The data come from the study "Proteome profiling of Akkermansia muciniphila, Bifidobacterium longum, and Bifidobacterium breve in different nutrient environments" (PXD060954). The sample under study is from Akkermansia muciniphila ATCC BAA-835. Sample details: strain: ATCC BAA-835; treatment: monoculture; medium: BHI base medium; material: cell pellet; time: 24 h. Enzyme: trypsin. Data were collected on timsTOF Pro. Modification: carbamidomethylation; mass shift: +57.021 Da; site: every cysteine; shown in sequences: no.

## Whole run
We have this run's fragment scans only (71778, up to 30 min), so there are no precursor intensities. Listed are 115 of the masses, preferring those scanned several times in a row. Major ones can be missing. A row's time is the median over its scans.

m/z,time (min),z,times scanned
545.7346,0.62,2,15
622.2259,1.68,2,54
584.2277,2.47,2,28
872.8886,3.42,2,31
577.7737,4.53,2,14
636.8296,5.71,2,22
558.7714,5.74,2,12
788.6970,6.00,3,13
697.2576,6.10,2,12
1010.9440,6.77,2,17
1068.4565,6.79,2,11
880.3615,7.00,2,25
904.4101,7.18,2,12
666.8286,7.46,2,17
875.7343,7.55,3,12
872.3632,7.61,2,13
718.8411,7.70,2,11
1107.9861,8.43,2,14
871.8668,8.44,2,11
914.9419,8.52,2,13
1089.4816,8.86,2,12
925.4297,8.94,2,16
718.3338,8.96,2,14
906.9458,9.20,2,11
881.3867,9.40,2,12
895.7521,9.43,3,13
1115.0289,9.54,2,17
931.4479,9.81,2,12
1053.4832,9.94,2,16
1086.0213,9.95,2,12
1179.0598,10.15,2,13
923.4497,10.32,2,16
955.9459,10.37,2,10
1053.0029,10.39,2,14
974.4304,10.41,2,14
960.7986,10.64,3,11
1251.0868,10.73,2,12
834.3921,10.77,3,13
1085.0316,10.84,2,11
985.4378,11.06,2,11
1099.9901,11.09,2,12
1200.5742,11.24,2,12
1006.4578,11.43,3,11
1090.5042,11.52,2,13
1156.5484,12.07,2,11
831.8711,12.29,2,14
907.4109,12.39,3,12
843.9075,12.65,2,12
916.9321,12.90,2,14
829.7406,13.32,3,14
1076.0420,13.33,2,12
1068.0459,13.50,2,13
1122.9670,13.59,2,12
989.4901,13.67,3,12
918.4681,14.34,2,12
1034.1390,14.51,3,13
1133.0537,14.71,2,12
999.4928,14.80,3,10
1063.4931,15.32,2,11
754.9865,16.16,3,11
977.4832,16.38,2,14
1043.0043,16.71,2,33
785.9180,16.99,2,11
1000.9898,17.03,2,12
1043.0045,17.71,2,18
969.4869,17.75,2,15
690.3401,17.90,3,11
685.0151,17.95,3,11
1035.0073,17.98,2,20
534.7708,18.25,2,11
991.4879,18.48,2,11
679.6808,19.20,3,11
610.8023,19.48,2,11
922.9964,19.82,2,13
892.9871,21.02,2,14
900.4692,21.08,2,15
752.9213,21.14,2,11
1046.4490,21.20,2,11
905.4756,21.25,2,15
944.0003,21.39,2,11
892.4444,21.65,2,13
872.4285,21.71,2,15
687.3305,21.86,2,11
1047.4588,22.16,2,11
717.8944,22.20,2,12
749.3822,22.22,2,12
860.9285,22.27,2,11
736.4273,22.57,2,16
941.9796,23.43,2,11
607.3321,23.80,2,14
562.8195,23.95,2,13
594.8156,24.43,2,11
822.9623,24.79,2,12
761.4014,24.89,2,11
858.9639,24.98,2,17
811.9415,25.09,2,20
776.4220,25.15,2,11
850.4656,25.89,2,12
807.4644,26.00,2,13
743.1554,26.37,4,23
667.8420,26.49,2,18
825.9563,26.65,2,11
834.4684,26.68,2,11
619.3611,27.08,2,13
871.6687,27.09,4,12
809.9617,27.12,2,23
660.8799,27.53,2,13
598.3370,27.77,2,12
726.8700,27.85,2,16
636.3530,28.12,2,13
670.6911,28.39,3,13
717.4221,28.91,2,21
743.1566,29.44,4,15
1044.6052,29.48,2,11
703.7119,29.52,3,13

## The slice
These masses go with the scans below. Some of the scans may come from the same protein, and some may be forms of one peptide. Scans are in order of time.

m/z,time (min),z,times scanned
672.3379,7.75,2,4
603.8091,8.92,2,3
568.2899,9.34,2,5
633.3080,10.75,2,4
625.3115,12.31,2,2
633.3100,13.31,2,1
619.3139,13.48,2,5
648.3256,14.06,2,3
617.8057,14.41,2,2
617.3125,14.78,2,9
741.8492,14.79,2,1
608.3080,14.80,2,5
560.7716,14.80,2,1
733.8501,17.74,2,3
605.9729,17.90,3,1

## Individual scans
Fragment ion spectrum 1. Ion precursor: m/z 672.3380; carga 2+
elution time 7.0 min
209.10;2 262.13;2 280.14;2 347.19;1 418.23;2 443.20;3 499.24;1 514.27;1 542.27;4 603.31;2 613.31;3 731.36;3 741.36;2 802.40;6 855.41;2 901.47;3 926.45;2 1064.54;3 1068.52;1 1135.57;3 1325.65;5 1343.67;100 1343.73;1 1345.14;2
Putative peptide: HAAYVAGANAAAEK [very high]
Protein: Superoxide dismutase (Amuc_1592, B2ULM5)
Ion assignments:
209.10,b2
262.13,b3-H2O
280.14,b3
347.19,y3
418.23,y4
443.20,b4
499.24,b11^2
514.27,a5
542.27,b5
603.31,y6
613.31,b6
731.36,y8
741.36,b8
802.40,y9
855.41,b9
901.47,y10
926.45,b10
1064.54,y11
1068.52,b12
1135.57,y12
1343.67,precursor

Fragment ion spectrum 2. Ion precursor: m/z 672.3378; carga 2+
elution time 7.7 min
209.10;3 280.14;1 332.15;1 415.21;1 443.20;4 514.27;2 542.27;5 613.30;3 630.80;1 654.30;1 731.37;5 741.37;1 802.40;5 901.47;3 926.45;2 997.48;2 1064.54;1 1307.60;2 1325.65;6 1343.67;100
Same precursor as scan 1. The peaks in common include that scan's b5, b6, b8, b10, y8, y9, y10 and y11.
Putative peptide: HAAYVAGANAAAEK [very high]
Protein: Superoxide dismutase (Amuc_1592, B2ULM5)
Ion assignments:
209.10,b2
280.14,b3
415.21,a4
443.20,b4
514.27,a5
542.27,b5
613.30,b6
731.37,y8
741.37,b8
802.40,y9
901.47,y10
926.45,b10
997.48,b11
1064.54,y11
1343.67,precursor

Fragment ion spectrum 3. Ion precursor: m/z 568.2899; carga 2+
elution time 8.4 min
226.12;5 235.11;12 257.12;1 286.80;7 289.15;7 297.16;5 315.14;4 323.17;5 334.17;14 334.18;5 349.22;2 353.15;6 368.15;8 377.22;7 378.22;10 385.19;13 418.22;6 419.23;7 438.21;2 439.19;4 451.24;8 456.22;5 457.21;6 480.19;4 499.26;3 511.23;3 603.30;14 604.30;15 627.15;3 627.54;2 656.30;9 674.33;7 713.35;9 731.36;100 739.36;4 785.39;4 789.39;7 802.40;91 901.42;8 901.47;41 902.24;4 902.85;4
Compared with scan 2, the neutral mass is about 208.10 Da lighter. The peaks in common include scan 2's y8, y9 and y10. Shifted by that mass: scan 2's b4 to 235.11 (b2 here), b5 to 334.17 (b3 here), b11 to 789.39 (b9 here).
Putative peptide: AYVAGANAAAEK [high]
Protein: Superoxide dismutase (Amuc_1592, B2ULM5)
Ion assignments:
235.11,b2
257.12,internal-ANA
334.17,b3
451.24,y10^2
603.30,y6
674.33,y7
713.35,y8-H2O
731.36,y8
789.39,b9
802.40,y9
901.47,y10

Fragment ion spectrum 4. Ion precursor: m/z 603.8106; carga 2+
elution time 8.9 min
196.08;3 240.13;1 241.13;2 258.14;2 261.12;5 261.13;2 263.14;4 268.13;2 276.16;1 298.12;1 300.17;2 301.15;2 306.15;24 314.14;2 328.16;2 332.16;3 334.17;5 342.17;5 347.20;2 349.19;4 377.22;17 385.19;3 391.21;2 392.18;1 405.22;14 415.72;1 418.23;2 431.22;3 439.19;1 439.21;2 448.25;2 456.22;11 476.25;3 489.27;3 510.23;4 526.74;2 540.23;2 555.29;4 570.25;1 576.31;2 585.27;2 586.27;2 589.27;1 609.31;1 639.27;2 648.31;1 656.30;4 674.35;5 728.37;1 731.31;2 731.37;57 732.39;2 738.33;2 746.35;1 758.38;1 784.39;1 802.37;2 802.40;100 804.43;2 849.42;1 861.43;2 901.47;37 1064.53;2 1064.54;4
Relative to scan 3, this peptide measures about 71.04 Da heavier. Shared peaks include that scan's y7, y8, y9 and y10. Moved by the same mass: that scan's b2 to 306.15 (b3 here), b3 to 405.22 (b4 here).
Putative peptide: AAYVAGANAAAEK [very high]
Protein: Superoxide dismutase (Amuc_1592, B2ULM5)
Ion assignments:
258.14,y2-H2O
263.14,internal-YV
276.16,y2
306.15,b3
328.16,internal-ANAA
334.17,internal-AYV
347.20,y3
377.22,a4
405.22,b4
418.23,y4
448.25,a5
476.25,b5
489.27,y5
586.27,y6-NH3
674.35,y7
731.37,y8
784.39,y9-H2O
802.40,y9
901.47,y10
1064.54,y11

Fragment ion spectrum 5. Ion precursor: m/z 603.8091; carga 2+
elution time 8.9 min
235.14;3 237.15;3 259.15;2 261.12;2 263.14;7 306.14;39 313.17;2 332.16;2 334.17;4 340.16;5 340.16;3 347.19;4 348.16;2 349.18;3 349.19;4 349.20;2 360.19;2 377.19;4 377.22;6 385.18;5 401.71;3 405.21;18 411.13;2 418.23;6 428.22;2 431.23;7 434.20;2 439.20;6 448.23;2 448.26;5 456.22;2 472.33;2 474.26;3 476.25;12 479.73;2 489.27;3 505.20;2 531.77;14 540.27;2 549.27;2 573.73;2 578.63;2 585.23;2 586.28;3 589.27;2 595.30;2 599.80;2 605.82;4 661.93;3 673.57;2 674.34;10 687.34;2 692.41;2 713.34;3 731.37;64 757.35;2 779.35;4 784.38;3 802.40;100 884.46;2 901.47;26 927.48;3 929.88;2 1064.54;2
Same precursor as scan 4 and at about the same time. Recurring here: scan 4's y3, y4, y5, y7, y8, y9, y10 and y11.
Putative peptide: AAYVAGANAAAEK [very high]
Protein: Superoxide dismutase (Amuc_1592, B2ULM5)
Ion assignments:
235.14,internal-YV-CO
263.14,internal-YV
306.14,b3
347.19,y3
377.22,a4
401.71,y9^2
405.21,b4
418.23,y4
448.26,a5
476.25,b5
489.27,y5
586.28,y6-NH3
595.30,precursor-NH3^2
674.34,y7
731.37,y8
784.38,y9-H2O
802.40,y9
884.46,y10-NH3
901.47,y10
1064.54,y11

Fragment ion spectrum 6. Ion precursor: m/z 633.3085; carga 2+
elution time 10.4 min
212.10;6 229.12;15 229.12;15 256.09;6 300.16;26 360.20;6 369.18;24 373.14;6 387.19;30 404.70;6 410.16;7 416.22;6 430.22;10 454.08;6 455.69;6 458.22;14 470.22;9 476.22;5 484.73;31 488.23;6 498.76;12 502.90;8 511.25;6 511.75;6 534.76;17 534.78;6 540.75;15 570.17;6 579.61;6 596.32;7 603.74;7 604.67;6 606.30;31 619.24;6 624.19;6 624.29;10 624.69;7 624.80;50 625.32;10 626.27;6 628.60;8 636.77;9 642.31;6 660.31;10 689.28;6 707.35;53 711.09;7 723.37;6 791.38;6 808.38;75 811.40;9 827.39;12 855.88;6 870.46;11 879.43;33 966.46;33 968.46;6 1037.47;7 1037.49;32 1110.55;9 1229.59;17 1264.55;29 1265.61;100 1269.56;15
Putative peptide: LDASATTNW[Dioxidation]VR [high]
Protein: Superoxide dismutase (Amuc_1592, B2ULM5)
Ion assignments:
229.12,b2
300.16,b3
369.18,b4-H2O
387.19,b4
404.70,y6^2
458.22,b5
606.30,y4
624.80,precursor-NH3^2
642.31,b7-H2O
660.31,b7
707.35,y5
791.38,y6-NH3
808.38,y6
879.43,y7
966.46,y8
1037.49,y9
1265.61,precursor

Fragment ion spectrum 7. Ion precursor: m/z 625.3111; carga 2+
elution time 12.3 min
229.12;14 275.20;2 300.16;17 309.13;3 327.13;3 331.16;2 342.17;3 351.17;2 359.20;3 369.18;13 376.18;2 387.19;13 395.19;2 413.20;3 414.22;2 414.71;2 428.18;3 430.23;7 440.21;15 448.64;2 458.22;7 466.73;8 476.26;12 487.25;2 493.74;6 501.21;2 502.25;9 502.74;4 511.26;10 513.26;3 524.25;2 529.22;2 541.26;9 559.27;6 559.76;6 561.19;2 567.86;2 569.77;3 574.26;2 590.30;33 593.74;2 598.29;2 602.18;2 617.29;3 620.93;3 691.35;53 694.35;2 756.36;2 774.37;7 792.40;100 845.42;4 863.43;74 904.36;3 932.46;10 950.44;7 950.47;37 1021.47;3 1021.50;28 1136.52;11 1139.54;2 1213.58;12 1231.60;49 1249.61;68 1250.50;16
Against scan 6, this peptide measures about 15.99 Da lighter. The peaks in common include that scan's b2, b3, b4 and b5. Moved by the same mass: scan 6's y4 to 590.30, y5 to 691.35, y6 to 792.40, y7 to 863.43, y8 to 950.47.
Putative peptide: LDASATTNW[Oxidation]VR [moderate]
Protein: Superoxide dismutase (Amuc_1592, B2ULM5), if the peptide is right
Ion assignments:
229.12,b2
300.16,b3
369.18,b4-H2O
387.19,b4
430.23,a5
440.21,b5-H2O
458.22,b5
466.73,y8-H2O^2
476.26,y3
502.25,y9-H2O^2
502.74,y9-NH3^2
511.26,y9^2
541.26,b6-H2O
559.27,b6
559.76,y10-H2O^2
590.30,y4
691.35,y5
792.40,y6
845.42,y7-H2O
863.43,y7
932.46,y8-H2O
950.47,y8
1021.50,y9
1136.52,y10
1249.61,precursor

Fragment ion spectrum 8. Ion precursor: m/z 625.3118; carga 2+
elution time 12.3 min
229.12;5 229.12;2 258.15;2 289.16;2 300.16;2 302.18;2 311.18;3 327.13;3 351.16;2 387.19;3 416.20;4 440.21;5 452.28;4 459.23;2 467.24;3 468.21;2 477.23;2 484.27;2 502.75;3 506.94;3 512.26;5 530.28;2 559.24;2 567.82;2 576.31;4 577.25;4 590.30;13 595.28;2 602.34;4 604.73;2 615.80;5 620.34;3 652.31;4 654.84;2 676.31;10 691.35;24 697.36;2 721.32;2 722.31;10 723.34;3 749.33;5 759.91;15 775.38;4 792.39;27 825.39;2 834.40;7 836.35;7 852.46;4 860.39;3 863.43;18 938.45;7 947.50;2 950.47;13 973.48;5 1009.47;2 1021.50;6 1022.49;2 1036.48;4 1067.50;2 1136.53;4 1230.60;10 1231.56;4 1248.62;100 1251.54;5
Against scan 6, the neutral mass is about 15.99 Da lighter. Shared peaks include scan 6's b2, b3 and b4. Moved by the same mass: scan 6's y4 to 590.30, y5 to 691.35, y6 to 792.39, y7 to 863.43, y8 to 950.47.
Putative peptide: LDASATTNW[Oxidation]VR [moderate]
Protein: Superoxide dismutase (Amuc_1592, B2ULM5), if the peptide is right
Ion assignments:
229.12,b2
300.16,b3
387.19,b4
440.21,b5-H2O
459.23,y3-NH3
502.75,y9-NH3^2
590.30,y4
691.35,y5
775.38,y6-NH3
792.39,y6
863.43,y7
950.47,y8
1021.50,y9
1136.53,y10

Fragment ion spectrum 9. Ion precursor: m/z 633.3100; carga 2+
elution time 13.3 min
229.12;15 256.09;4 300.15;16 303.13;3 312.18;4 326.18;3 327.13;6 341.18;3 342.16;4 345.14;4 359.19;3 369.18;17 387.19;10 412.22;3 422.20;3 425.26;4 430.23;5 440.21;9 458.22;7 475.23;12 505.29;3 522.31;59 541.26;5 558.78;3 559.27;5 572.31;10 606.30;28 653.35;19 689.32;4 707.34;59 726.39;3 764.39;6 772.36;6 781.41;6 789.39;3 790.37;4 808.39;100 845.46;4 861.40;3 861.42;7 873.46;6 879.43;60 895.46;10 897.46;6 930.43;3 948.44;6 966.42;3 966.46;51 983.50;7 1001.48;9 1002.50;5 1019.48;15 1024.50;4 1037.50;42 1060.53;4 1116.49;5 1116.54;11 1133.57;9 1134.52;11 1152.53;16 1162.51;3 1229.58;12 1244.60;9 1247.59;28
Same precursor as scan 6, but 3 min later. Recurring here: that scan's b4, b5, y4, y5, y6, y7, y8 and y9.
Putative peptide: LDASATTNW[Dioxidation]VR [high]
Protein: Superoxide dismutase (Amuc_1592, B2ULM5)
Ion assignments:
229.12,b2
300.15,b3
345.14,internal-DASA
359.19,a4
369.18,b4-H2O
387.19,b4
430.23,a5
440.21,y7^2
458.22,b5
475.23,y3-NH3
541.26,b6-H2O
559.27,b6
606.30,y4
707.34,y5
808.39,y6
861.42,y7-H2O
879.43,y7
948.44,y8-H2O
966.46,y8
1019.48,y9-H2O
1037.50,y9
1134.52,y10-H2O
1152.53,y10

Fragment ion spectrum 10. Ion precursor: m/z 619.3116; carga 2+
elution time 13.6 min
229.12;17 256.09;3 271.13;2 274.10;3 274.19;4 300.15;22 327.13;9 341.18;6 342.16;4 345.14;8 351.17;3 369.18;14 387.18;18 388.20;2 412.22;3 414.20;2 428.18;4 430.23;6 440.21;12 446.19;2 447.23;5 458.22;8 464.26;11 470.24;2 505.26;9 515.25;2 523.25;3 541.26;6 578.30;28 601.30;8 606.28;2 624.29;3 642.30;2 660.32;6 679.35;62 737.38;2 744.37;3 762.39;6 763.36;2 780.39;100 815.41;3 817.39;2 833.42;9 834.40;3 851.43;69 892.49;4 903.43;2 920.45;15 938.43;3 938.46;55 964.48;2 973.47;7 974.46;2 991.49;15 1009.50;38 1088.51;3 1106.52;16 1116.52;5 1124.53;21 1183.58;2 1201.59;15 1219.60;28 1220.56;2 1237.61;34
Relative to scan 6, the neutral mass is about 27.99 Da lighter. The peaks in common include that scan's b2, b3, b4, b5 and b7. Moved by the same mass: that scan's y4 to 578.30, y5 to 679.35, y6 to 780.39, y7 to 851.43, y8 to 938.46.
Putative peptide: LDASATTNW[Trp->Kynurenin]VR [high]
Protein: Superoxide dismutase (Amuc_1592, B2ULM5)
Ion assignments:
229.12,b2
256.09,internal-DAS-H2O
274.10,internal-DAS
274.19,y2
300.15,b3
345.14,internal-DASA
369.18,b4-H2O
387.18,b4
430.23,a5
440.21,b5-H2O
447.23,y3-NH3
458.22,b5
464.26,y3
505.26,y9^2
541.26,b6-H2O
578.30,y4
642.30,b7-H2O
660.32,b7
679.35,y5
762.39,y6-H2O
763.36,y6-NH3
780.39,y6
833.42,y7-H2O
834.40,y7-NH3
851.43,y7
920.45,y8-H2O
938.46,y8
991.49,y9-H2O
1009.50,y9
1106.52,y10-H2O
1124.53,y10
1237.61,precursor

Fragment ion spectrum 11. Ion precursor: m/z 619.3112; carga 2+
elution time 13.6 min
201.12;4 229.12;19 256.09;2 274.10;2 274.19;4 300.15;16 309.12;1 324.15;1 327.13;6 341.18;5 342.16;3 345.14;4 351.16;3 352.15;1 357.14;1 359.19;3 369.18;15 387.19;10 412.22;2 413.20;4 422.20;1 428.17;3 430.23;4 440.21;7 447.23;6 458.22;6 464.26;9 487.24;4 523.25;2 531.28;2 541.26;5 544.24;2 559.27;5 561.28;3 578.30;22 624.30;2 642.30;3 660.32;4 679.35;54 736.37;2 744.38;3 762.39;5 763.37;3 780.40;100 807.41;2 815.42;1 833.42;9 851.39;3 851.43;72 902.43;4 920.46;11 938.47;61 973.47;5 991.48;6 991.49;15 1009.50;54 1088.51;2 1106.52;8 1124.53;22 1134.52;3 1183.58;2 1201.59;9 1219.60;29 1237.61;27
Same precursor as scan 10 and at about the same time. Recurring here: scan 10's y3, y4, y5, y6, y7, y8, y9 and y10.
Putative peptide: LDASATTNW[Trp->Kynurenin]VR [high]
Protein: Superoxide dismutase (Amuc_1592, B2ULM5)
Ion assignments:
201.12,a2
229.12,b2
256.09,internal-DAS-H2O
274.10,internal-DAS
274.19,y2
300.15,b3
345.14,internal-DASA
359.19,a4
369.18,b4-H2O
387.19,b4
430.23,a5
440.21,b5-H2O
447.23,y3-NH3
458.22,b5
464.26,y3
531.28,a6
541.26,b6-H2O
559.27,b6
561.28,y4-NH3
578.30,y4
642.30,b7-H2O
660.32,b7
679.35,y5
762.39,y6-H2O
763.37,y6-NH3
780.40,y6
833.42,y7-H2O
851.43,y7
920.46,y8-H2O
938.47,y8
991.49,y9-H2O
1009.50,y9
1106.52,y10-H2O
1124.53,y10
1237.61,precursor

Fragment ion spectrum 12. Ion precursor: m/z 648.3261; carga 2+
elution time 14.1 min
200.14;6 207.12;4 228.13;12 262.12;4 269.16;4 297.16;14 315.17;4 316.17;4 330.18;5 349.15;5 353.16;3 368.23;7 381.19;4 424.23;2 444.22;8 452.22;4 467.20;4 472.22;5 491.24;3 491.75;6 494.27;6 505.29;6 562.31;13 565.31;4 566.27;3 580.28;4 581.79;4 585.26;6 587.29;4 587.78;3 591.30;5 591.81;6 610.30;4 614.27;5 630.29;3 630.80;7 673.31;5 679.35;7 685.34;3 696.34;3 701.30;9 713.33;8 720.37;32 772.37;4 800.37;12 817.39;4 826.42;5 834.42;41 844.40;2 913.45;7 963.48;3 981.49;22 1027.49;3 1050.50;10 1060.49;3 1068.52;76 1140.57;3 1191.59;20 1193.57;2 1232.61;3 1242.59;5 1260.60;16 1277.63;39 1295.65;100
Putative peptide: NLSFNASGHVLH [very high]
Protein: Superoxide dismutase (Amuc_1592, B2ULM5)
Ion assignments:
200.14,a2
228.13,b2
262.12,internal-FN
269.16,y2
297.16,b3-H2O
315.17,b3
316.17,y6-H2O^2
349.15,internal-SFN
353.16,internal-ASGH
368.23,y3
381.19,internal-SGHV
444.22,b4-H2O
491.24,y9^2
505.29,y4
562.31,y5
591.30,y11^2
591.81,y11^2 13C
630.29,b6-NH3
720.37,y7
817.39,y8-NH3
834.42,y8
963.48,y9-H2O
981.49,y9
1027.49,b10
1050.50,y10-H2O
1068.52,y10
1140.57,b11
1295.65,precursor

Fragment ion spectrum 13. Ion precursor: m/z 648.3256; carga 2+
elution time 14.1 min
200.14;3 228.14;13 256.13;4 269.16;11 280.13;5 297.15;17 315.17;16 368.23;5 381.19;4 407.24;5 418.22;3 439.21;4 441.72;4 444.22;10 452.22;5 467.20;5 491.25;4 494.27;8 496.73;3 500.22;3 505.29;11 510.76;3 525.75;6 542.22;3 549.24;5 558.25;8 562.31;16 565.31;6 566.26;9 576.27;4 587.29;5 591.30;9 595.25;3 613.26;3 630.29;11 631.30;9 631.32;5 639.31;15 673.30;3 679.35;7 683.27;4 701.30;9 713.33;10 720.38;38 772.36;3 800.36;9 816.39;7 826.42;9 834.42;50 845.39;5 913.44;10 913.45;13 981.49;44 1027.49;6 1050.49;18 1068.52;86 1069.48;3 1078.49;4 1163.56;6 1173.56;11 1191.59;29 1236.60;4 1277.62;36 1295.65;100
The same precursor as scan 12 and at about the same time. The peaks in common include that scan's y4, y5, y7, y8, y9, y9^2, y10 and y11^2.
Putative peptide: NLSFNASGHVLH [very high]
Protein: Superoxide dismutase (Amuc_1592, B2ULM5)
Ion assignments:
200.14,a2
228.14,b2
269.16,y2
297.15,b3-H2O
315.17,b3
368.23,y3
381.19,internal-SGHV
407.24,internal-GHVL
444.22,b4-H2O
491.25,y9^2
505.29,y4
525.75,y10-H2O^2
562.31,y5
576.27,b5
591.30,y11^2
630.29,b6-NH3
631.32,y6-H2O
639.31,precursor-H2O^2
720.38,y7
834.42,y8
981.49,y9
1027.49,b10
1050.49,y10-H2O
1068.52,y10
1295.65,precursor

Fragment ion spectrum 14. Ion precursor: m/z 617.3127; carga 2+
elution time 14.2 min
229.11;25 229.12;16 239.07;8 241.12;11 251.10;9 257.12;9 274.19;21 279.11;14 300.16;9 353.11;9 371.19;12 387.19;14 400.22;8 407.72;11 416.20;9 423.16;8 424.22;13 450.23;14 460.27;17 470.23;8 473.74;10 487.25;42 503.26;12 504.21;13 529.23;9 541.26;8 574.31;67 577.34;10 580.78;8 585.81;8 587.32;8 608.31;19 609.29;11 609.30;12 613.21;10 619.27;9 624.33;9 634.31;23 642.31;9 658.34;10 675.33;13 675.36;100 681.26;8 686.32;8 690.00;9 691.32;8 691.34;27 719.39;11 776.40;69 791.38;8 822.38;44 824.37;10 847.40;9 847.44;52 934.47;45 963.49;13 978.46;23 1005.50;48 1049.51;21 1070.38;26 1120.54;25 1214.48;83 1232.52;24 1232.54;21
Relative to scan 11, the neutral mass is about 4.00 Da lighter. Recurring here: scan 11's b2, b3, b4 and y2. Moved by the same mass: scan 11's y3 to 460.27, y4 to 574.31, y5 to 675.36, y6 to 776.40, y7 to 847.44.
Putative peptide: LDASATTNWVR [very high]
Protein: Superoxide dismutase (Amuc_1592, B2ULM5)
Ion assignments:
229.12,b2
274.19,y2
300.16,b3
387.19,b4
424.22,y7^2
460.27,y3
503.26,y9^2
541.26,b6-H2O
574.31,y4
608.31,precursor-H2O^2
642.31,b7-H2O
658.34,y5-NH3
675.36,y5
776.40,y6
847.44,y7
934.47,y8
1005.50,y9
1120.54,y10

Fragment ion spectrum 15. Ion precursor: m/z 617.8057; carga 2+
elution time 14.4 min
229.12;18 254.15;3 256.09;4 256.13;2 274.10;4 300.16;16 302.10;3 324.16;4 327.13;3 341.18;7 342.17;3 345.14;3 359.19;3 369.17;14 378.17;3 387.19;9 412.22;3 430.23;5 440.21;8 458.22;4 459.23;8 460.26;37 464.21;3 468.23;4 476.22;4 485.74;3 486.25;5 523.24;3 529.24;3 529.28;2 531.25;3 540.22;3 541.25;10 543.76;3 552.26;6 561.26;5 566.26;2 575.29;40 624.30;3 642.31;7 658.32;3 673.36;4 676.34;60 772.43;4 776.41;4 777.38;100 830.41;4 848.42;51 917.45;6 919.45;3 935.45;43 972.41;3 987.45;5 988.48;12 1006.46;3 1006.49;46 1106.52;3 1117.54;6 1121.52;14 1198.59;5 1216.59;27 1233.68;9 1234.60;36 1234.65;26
Against scan 14, the neutral mass is about 0.99 Da heavier. Shared peaks include scan 14's b2, b3, b4 and y3. Shifted by that mass: that scan's y4 to 575.29, y5 to 676.34, y6 to 777.38, y7 to 848.42, y8 to 935.45.
Putative peptide: LDASATTN[Deamidated]WVR [very high]
Protein: Superoxide dismutase (Amuc_1592, B2ULM5)
Ion assignments:
229.12,b2
256.09,internal-DAS-H2O
274.10,internal-DAS
300.16,b3
345.14,internal-DASA
359.19,a4
369.17,b4-H2O
387.19,b4
430.23,a5
440.21,b5-H2O
458.22,b5
459.23,y8-H2O^2
460.26,y3
468.23,y8^2
541.25,b6-H2O
552.26,y10-H2O^2
561.26,y10^2
575.29,y4
642.31,b7-H2O
658.32,y5-H2O
676.34,y5
777.38,y6
830.41,y7-H2O
848.42,y7
917.45,y8-H2O
935.45,y8
988.48,y9-H2O
1006.49,y9
1121.52,y10
1234.60,precursor

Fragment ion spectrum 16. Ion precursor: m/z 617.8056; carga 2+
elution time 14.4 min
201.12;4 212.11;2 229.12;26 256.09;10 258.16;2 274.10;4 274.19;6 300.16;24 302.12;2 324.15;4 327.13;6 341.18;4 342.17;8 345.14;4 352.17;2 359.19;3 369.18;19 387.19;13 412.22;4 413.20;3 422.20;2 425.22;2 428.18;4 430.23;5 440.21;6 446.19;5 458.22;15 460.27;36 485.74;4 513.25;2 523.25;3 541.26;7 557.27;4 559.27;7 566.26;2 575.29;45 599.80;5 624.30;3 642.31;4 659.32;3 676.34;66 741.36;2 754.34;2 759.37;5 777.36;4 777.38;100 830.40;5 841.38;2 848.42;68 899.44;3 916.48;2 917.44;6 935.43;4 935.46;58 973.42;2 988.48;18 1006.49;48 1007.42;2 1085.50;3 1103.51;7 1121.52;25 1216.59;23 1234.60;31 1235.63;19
Same precursor as scan 15 and at about the same time. Recurring here: scan 15's y3, y4, y5, y6, y7, y8, y9 and y10.
Putative peptide: LDASATTN[Deamidated]WVR [very high]
Protein: Superoxide dismutase (Amuc_1592, B2ULM5)
Ion assignments:
201.12,a2
229.12,b2
256.09,internal-DAS-H2O
274.10,internal-DAS
274.19,y2
300.16,b3
345.14,internal-DASA
359.19,a4
369.18,b4-H2O
387.19,b4
430.23,a5
440.21,b5-H2O
458.22,b5
460.27,y3
541.26,b6-H2O
559.27,b6
575.29,y4
642.31,b7-H2O
659.32,y5-NH3
676.34,y5
759.37,y6-H2O
777.38,y6
830.40,y7-H2O
848.42,y7
917.44,y8-H2O
935.46,y8
988.48,y9-H2O
1006.49,y9
1103.51,y10-H2O
1121.52,y10
1234.60,precursor

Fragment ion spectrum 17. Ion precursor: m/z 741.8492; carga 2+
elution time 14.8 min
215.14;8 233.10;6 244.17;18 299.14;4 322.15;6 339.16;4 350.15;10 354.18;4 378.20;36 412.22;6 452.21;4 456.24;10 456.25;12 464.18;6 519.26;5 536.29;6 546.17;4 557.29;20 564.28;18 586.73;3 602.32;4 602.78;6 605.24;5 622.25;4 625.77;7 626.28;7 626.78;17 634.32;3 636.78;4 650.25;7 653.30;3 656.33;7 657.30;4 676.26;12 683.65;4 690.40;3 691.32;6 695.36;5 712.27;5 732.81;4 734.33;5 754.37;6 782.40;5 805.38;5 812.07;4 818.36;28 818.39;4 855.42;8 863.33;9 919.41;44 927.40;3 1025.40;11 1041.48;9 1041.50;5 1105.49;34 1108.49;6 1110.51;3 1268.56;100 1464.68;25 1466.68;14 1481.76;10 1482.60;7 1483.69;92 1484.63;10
Putative peptide: TIYWTNM[Oxidation]TPDPK [very high]
Protein: Superoxide dismutase (Amuc_1592, B2ULM5)
Ion assignments:
215.14,b2
244.17,y2
322.15,internal-YW-CO
350.15,internal-YW
378.20,b3
456.25,y4
464.18,internal-TNM[Oxidation]T
536.29,a4
557.29,y5
564.28,b4
625.77,y10-H2O^2
626.28,y10-NH3^2
691.32,y11^2
754.37,y7-CH4SO
818.36,y7
919.41,y8
1041.50,y9-CH4SO
1105.49,y9
1268.56,y10

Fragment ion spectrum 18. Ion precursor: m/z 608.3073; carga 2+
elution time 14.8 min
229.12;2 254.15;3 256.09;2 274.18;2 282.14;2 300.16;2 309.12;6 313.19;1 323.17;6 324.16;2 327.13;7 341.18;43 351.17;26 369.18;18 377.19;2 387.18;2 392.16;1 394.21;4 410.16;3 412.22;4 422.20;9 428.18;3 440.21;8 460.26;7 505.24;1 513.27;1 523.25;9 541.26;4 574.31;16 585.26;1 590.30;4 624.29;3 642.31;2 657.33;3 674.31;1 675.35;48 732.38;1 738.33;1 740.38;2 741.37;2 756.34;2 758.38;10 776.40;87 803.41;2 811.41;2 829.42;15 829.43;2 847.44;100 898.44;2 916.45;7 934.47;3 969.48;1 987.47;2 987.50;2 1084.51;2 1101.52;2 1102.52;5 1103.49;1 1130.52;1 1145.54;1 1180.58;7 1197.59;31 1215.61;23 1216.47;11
Compared with scan 14, this peptide measures about 18.01 Da lighter. Shared peaks include that scan's b2, b3, y2, y3, y4, y5, y6 and y7. Moved by the same mass: that scan's b4 to 369.18, y9 to 987.50, y10 to 1102.52.
Putative peptide: LDAS[Dehydrated]ATTNWVR [high]
Protein: Superoxide dismutase (Amuc_1592, B2ULM5)
Ion assignments:
229.12,b2
256.09,internal-DAS[Dehydrated]
274.18,y2
282.14,b3-H2O
300.16,b3
327.13,internal-DAS[Dehydrated]A
341.18,a4
351.17,b4-H2O
369.18,b4
412.22,a5
422.20,b5-H2O
440.21,b5
460.26,y3
513.27,a6
523.25,b6-H2O
541.26,b6
574.31,y4
624.29,b7-H2O
642.31,b7
675.35,y5
756.34,b8
776.40,y6
829.43,y7-H2O
847.44,y7
969.48,y9-H2O
987.50,y9
1084.51,y10-H2O
1102.52,y10
1215.61,precursor

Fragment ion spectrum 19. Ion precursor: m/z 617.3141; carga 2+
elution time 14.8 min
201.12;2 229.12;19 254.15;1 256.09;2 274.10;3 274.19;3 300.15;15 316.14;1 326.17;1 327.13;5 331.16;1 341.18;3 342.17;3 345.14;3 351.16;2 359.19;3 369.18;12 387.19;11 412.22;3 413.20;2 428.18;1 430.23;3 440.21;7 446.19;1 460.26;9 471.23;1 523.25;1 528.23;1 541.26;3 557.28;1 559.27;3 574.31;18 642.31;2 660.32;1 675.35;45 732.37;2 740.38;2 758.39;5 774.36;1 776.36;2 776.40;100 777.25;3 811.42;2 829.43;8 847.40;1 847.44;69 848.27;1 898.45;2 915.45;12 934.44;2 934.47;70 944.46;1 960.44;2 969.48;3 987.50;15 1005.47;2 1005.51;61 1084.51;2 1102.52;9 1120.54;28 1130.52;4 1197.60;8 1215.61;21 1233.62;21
The same precursor as scan 14. Shared peaks include that scan's y3, y4, y5, y6, y7, y8, y9 and y10.
Putative peptide: LDASATTNWVR [very high]
Protein: Superoxide dismutase (Amuc_1592, B2ULM5)
Ion assignments:
201.12,a2
229.12,b2
256.09,internal-DAS-H2O
274.10,internal-DAS
274.19,y2
300.15,b3
331.16,internal-ASAT
345.14,internal-DASA
359.19,a4
369.18,b4-H2O
387.19,b4
440.21,b5-H2O
460.26,y3
541.26,b6-H2O
557.28,y4-NH3
559.27,b6
574.31,y4
642.31,b7-H2O
660.32,b7
675.35,y5
758.39,y6-H2O
774.36,b8
776.40,y6
829.43,y7-H2O
847.44,y7
934.47,y8
960.44,b9
987.50,y9-H2O
1005.51,y9
1102.52,y10-H2O
1120.54,y10
1233.62,precursor

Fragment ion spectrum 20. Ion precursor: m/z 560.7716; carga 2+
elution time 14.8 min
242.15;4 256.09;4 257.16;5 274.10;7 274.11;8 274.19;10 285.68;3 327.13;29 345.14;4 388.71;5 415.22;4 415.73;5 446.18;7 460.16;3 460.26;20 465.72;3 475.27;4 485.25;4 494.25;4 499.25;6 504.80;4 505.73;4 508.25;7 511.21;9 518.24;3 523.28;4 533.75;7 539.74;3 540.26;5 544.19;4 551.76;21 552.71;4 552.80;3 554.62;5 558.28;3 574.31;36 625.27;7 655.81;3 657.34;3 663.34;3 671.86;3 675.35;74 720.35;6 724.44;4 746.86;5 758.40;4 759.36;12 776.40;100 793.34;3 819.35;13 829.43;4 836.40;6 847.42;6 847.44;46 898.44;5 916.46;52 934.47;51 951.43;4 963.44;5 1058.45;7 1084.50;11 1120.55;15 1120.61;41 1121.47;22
Relative to scan 14, the neutral mass is about 113.08 Da lighter. Recurring here: that scan's y2, y3, y4, y5, y6, y7 and y8. Moved by the same mass: scan 14's b4 to 274.10 (b3 here).
Putative peptide: DASATTNWVR [very high]
Protein: Superoxide dismutase (Amuc_1592, B2ULM5)
Ion assignments:
256.09,b3-H2O
257.16,y2-NH3
274.10,b3
274.19,y2
327.13,b4-H2O
345.14,b4
388.71,y6^2
415.22,y7-H2O^2
446.18,b5
460.26,y3
494.25,y9-H2O^2
551.76,precursor-H2O^2
574.31,y4
657.34,y5-H2O
675.35,y5
758.40,y6-H2O
759.36,y6-NH3
776.40,y6
829.43,y7-H2O
847.44,y7
916.46,y8-H2O
934.47,y8

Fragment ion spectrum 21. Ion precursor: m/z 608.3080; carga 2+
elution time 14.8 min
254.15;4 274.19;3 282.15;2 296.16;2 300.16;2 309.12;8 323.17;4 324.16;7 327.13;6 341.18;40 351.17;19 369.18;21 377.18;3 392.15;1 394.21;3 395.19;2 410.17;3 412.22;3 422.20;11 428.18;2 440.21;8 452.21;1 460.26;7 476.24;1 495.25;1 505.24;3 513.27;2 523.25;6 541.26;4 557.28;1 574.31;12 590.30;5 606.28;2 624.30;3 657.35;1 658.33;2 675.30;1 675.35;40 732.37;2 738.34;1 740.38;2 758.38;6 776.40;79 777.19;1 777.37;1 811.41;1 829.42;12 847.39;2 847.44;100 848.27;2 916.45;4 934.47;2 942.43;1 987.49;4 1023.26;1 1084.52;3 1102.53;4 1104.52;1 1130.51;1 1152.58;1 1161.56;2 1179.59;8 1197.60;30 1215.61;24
Putative peptide: LDAS[Dehydrated]ATTNWVR [low]; else LD[Dehydrated]ASATTNWVR [low]
The peaks do not settle the modification site.
Protein: Superoxide dismutase (Amuc_1592, B2ULM5)
Ion assignments for the leading candidate:
274.19,y2
282.15,b3-H2O
327.13,internal-DAS[Dehydrated]A
341.18,a4
351.17,b4-H2O
369.18,b4
412.22,a5
422.20,b5-H2O
440.21,b5
460.26,y3
513.27,a6
523.25,b6-H2O
541.26,b6
557.28,y4-NH3
574.31,y4
624.30,b7-H2O
657.35,y5-H2O
658.33,y5-NH3
675.35,y5
738.34,b8-H2O
776.40,y6
829.42,y7-H2O
847.44,y7
916.45,y8
942.43,b9
1084.52,y10-H2O
1102.53,y10
1215.61,precursor

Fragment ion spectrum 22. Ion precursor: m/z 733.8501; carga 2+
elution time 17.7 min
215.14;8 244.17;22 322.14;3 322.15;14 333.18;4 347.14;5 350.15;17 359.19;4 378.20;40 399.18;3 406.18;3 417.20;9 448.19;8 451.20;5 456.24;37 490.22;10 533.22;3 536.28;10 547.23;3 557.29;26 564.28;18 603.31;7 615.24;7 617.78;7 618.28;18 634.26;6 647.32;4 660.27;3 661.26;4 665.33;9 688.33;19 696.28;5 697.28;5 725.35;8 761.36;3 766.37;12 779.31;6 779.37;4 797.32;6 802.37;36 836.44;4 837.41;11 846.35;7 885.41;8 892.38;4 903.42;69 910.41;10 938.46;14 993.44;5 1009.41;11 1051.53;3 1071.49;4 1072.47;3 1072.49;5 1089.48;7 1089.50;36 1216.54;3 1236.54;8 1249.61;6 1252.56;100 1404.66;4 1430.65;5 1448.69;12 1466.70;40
Relative to scan 17, the neutral mass is about 16.00 Da lighter. The peaks in common include that scan's b2, b3, b4, y2, y4 and y5. Moved by the same mass: that scan's y7 to 802.37, y8 to 903.42, y9 to 1089.50, y10 to 1252.56.
Putative peptide: TIYWTNMTPDPK [very high]
Protein: Superoxide dismutase (Amuc_1592, B2ULM5)
Ion assignments:
215.14,b2
244.17,y2
322.15,internal-YW-CO
347.14,internal-TNM
350.15,internal-YW
359.19,y3
378.20,b3
448.19,internal-TNMT
456.24,y4
533.22,internal-WTNM
536.28,a4
557.29,y5
564.28,b4
617.78,y10-H2O^2
647.32,b5-H2O
665.33,b5
688.33,y6
761.36,b6-H2O
779.37,b6
802.37,y7
885.41,y8-H2O
903.42,y8
910.41,b7
993.44,b8-H2O
1071.49,y9-H2O
1072.47,y9-NH3
1072.49,y9-H2O 13C
1089.50,y9
1252.56,y10

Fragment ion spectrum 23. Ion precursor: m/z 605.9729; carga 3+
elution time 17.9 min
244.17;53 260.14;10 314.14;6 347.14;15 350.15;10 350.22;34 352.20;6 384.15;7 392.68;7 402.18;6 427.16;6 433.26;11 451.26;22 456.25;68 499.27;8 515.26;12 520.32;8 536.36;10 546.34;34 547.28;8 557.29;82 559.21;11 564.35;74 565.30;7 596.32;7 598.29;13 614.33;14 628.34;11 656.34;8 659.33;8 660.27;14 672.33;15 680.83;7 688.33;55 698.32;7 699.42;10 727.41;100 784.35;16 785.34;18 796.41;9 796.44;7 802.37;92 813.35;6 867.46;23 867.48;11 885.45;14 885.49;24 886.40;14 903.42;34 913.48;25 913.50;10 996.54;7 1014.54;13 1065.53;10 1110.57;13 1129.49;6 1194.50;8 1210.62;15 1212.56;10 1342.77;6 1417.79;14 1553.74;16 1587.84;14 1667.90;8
Compared with scan 22, the neutral mass is about 349.21 Da heavier. The peaks in common include that scan's y2, y4, y5, y6, y7 and y8. Shifted by that mass: scan 22's b2 to 564.35 (b5 here), b3 to 727.41 (b6 here), b4 to 913.50 (b7 here), b5 to 1014.54 (b8 here).
Putative peptide: VLHTIYWTNMTPDPK [very high]
Protein: Superoxide dismutase (Amuc_1592, B2ULM5)
Ion assignments:
244.17,y2
314.14,internal-TPD
347.14,internal-TNM
350.15,internal-YW
350.22,b3
352.20,internal-LHT
392.68,y7-H2O^2
402.18,internal-WTN
433.26,b4-H2O
451.26,b4
456.25,y4
515.26,internal-HTIY
536.36,a5
546.34,b5-H2O
557.29,y5
564.35,b5
672.33,b11-NH3^2
680.83,b11^2
688.33,y6
699.42,a6
727.41,b6
784.35,y7-H2O
785.34,y7-NH3
802.37,y7
885.49,a7
886.40,y8-NH3
903.42,y8
913.50,b7
996.54,b8-H2O
1014.54,b8
1110.57,b9-H2O

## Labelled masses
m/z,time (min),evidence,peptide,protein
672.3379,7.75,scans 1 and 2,HAAYVAGANAAAEK,Superoxide dismutase (B2ULM5)
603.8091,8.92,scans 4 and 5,AAYVAGANAAAEK,Superoxide dismutase (B2ULM5)
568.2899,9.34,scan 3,AYVAGANAAAEK,Superoxide dismutase (B2ULM5)
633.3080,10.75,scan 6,LDASATTNW[Dioxidation]VR,Superoxide dismutase (B2ULM5)
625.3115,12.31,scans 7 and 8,LDASATTNW[Oxidation]VR (uncertain),"Superoxide dismutase (B2ULM5), if the peptide is right"
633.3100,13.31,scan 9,LDASATTNW[Dioxidation]VR,Superoxide dismutase (B2ULM5)
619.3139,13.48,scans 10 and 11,LDASATTNW[Trp->Kynurenin]VR,Superoxide dismutase (B2ULM5)
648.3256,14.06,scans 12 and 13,NLSFNASGHVLH,Superoxide dismutase (B2ULM5)
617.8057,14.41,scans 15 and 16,LDASATTN[Deamidated]WVR,Superoxide dismutase (B2ULM5)
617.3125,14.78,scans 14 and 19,LDASATTNWVR,Superoxide dismutase (B2ULM5)
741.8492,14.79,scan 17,TIYWTNM[Oxidation]TPDPK,Superoxide dismutase (B2ULM5)
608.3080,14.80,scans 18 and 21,LDAS[Dehydrated]ATTNWVR,Superoxide dismutase (B2ULM5)
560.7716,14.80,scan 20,DASATTNWVR,Superoxide dismutase (B2ULM5)
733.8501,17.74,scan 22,TIYWTNMTPDPK,Superoxide dismutase (B2ULM5)
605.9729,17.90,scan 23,VLHTIYWTNMTPDPK,Superoxide dismutase (B2ULM5)

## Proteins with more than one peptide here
- Scans 1, 2, 3, 4, 5, 6, 9, 10, 11, 12, 13, 14, 15, 16, 17, 18, 19, 20, 21, 22 and 23: 8 peptides of Superoxide dismutase (Amuc_1592, B2ULM5). These scans cover residues 46-59 and 68-102 of its 214 residues. Scans 7 and 8 may belong here too.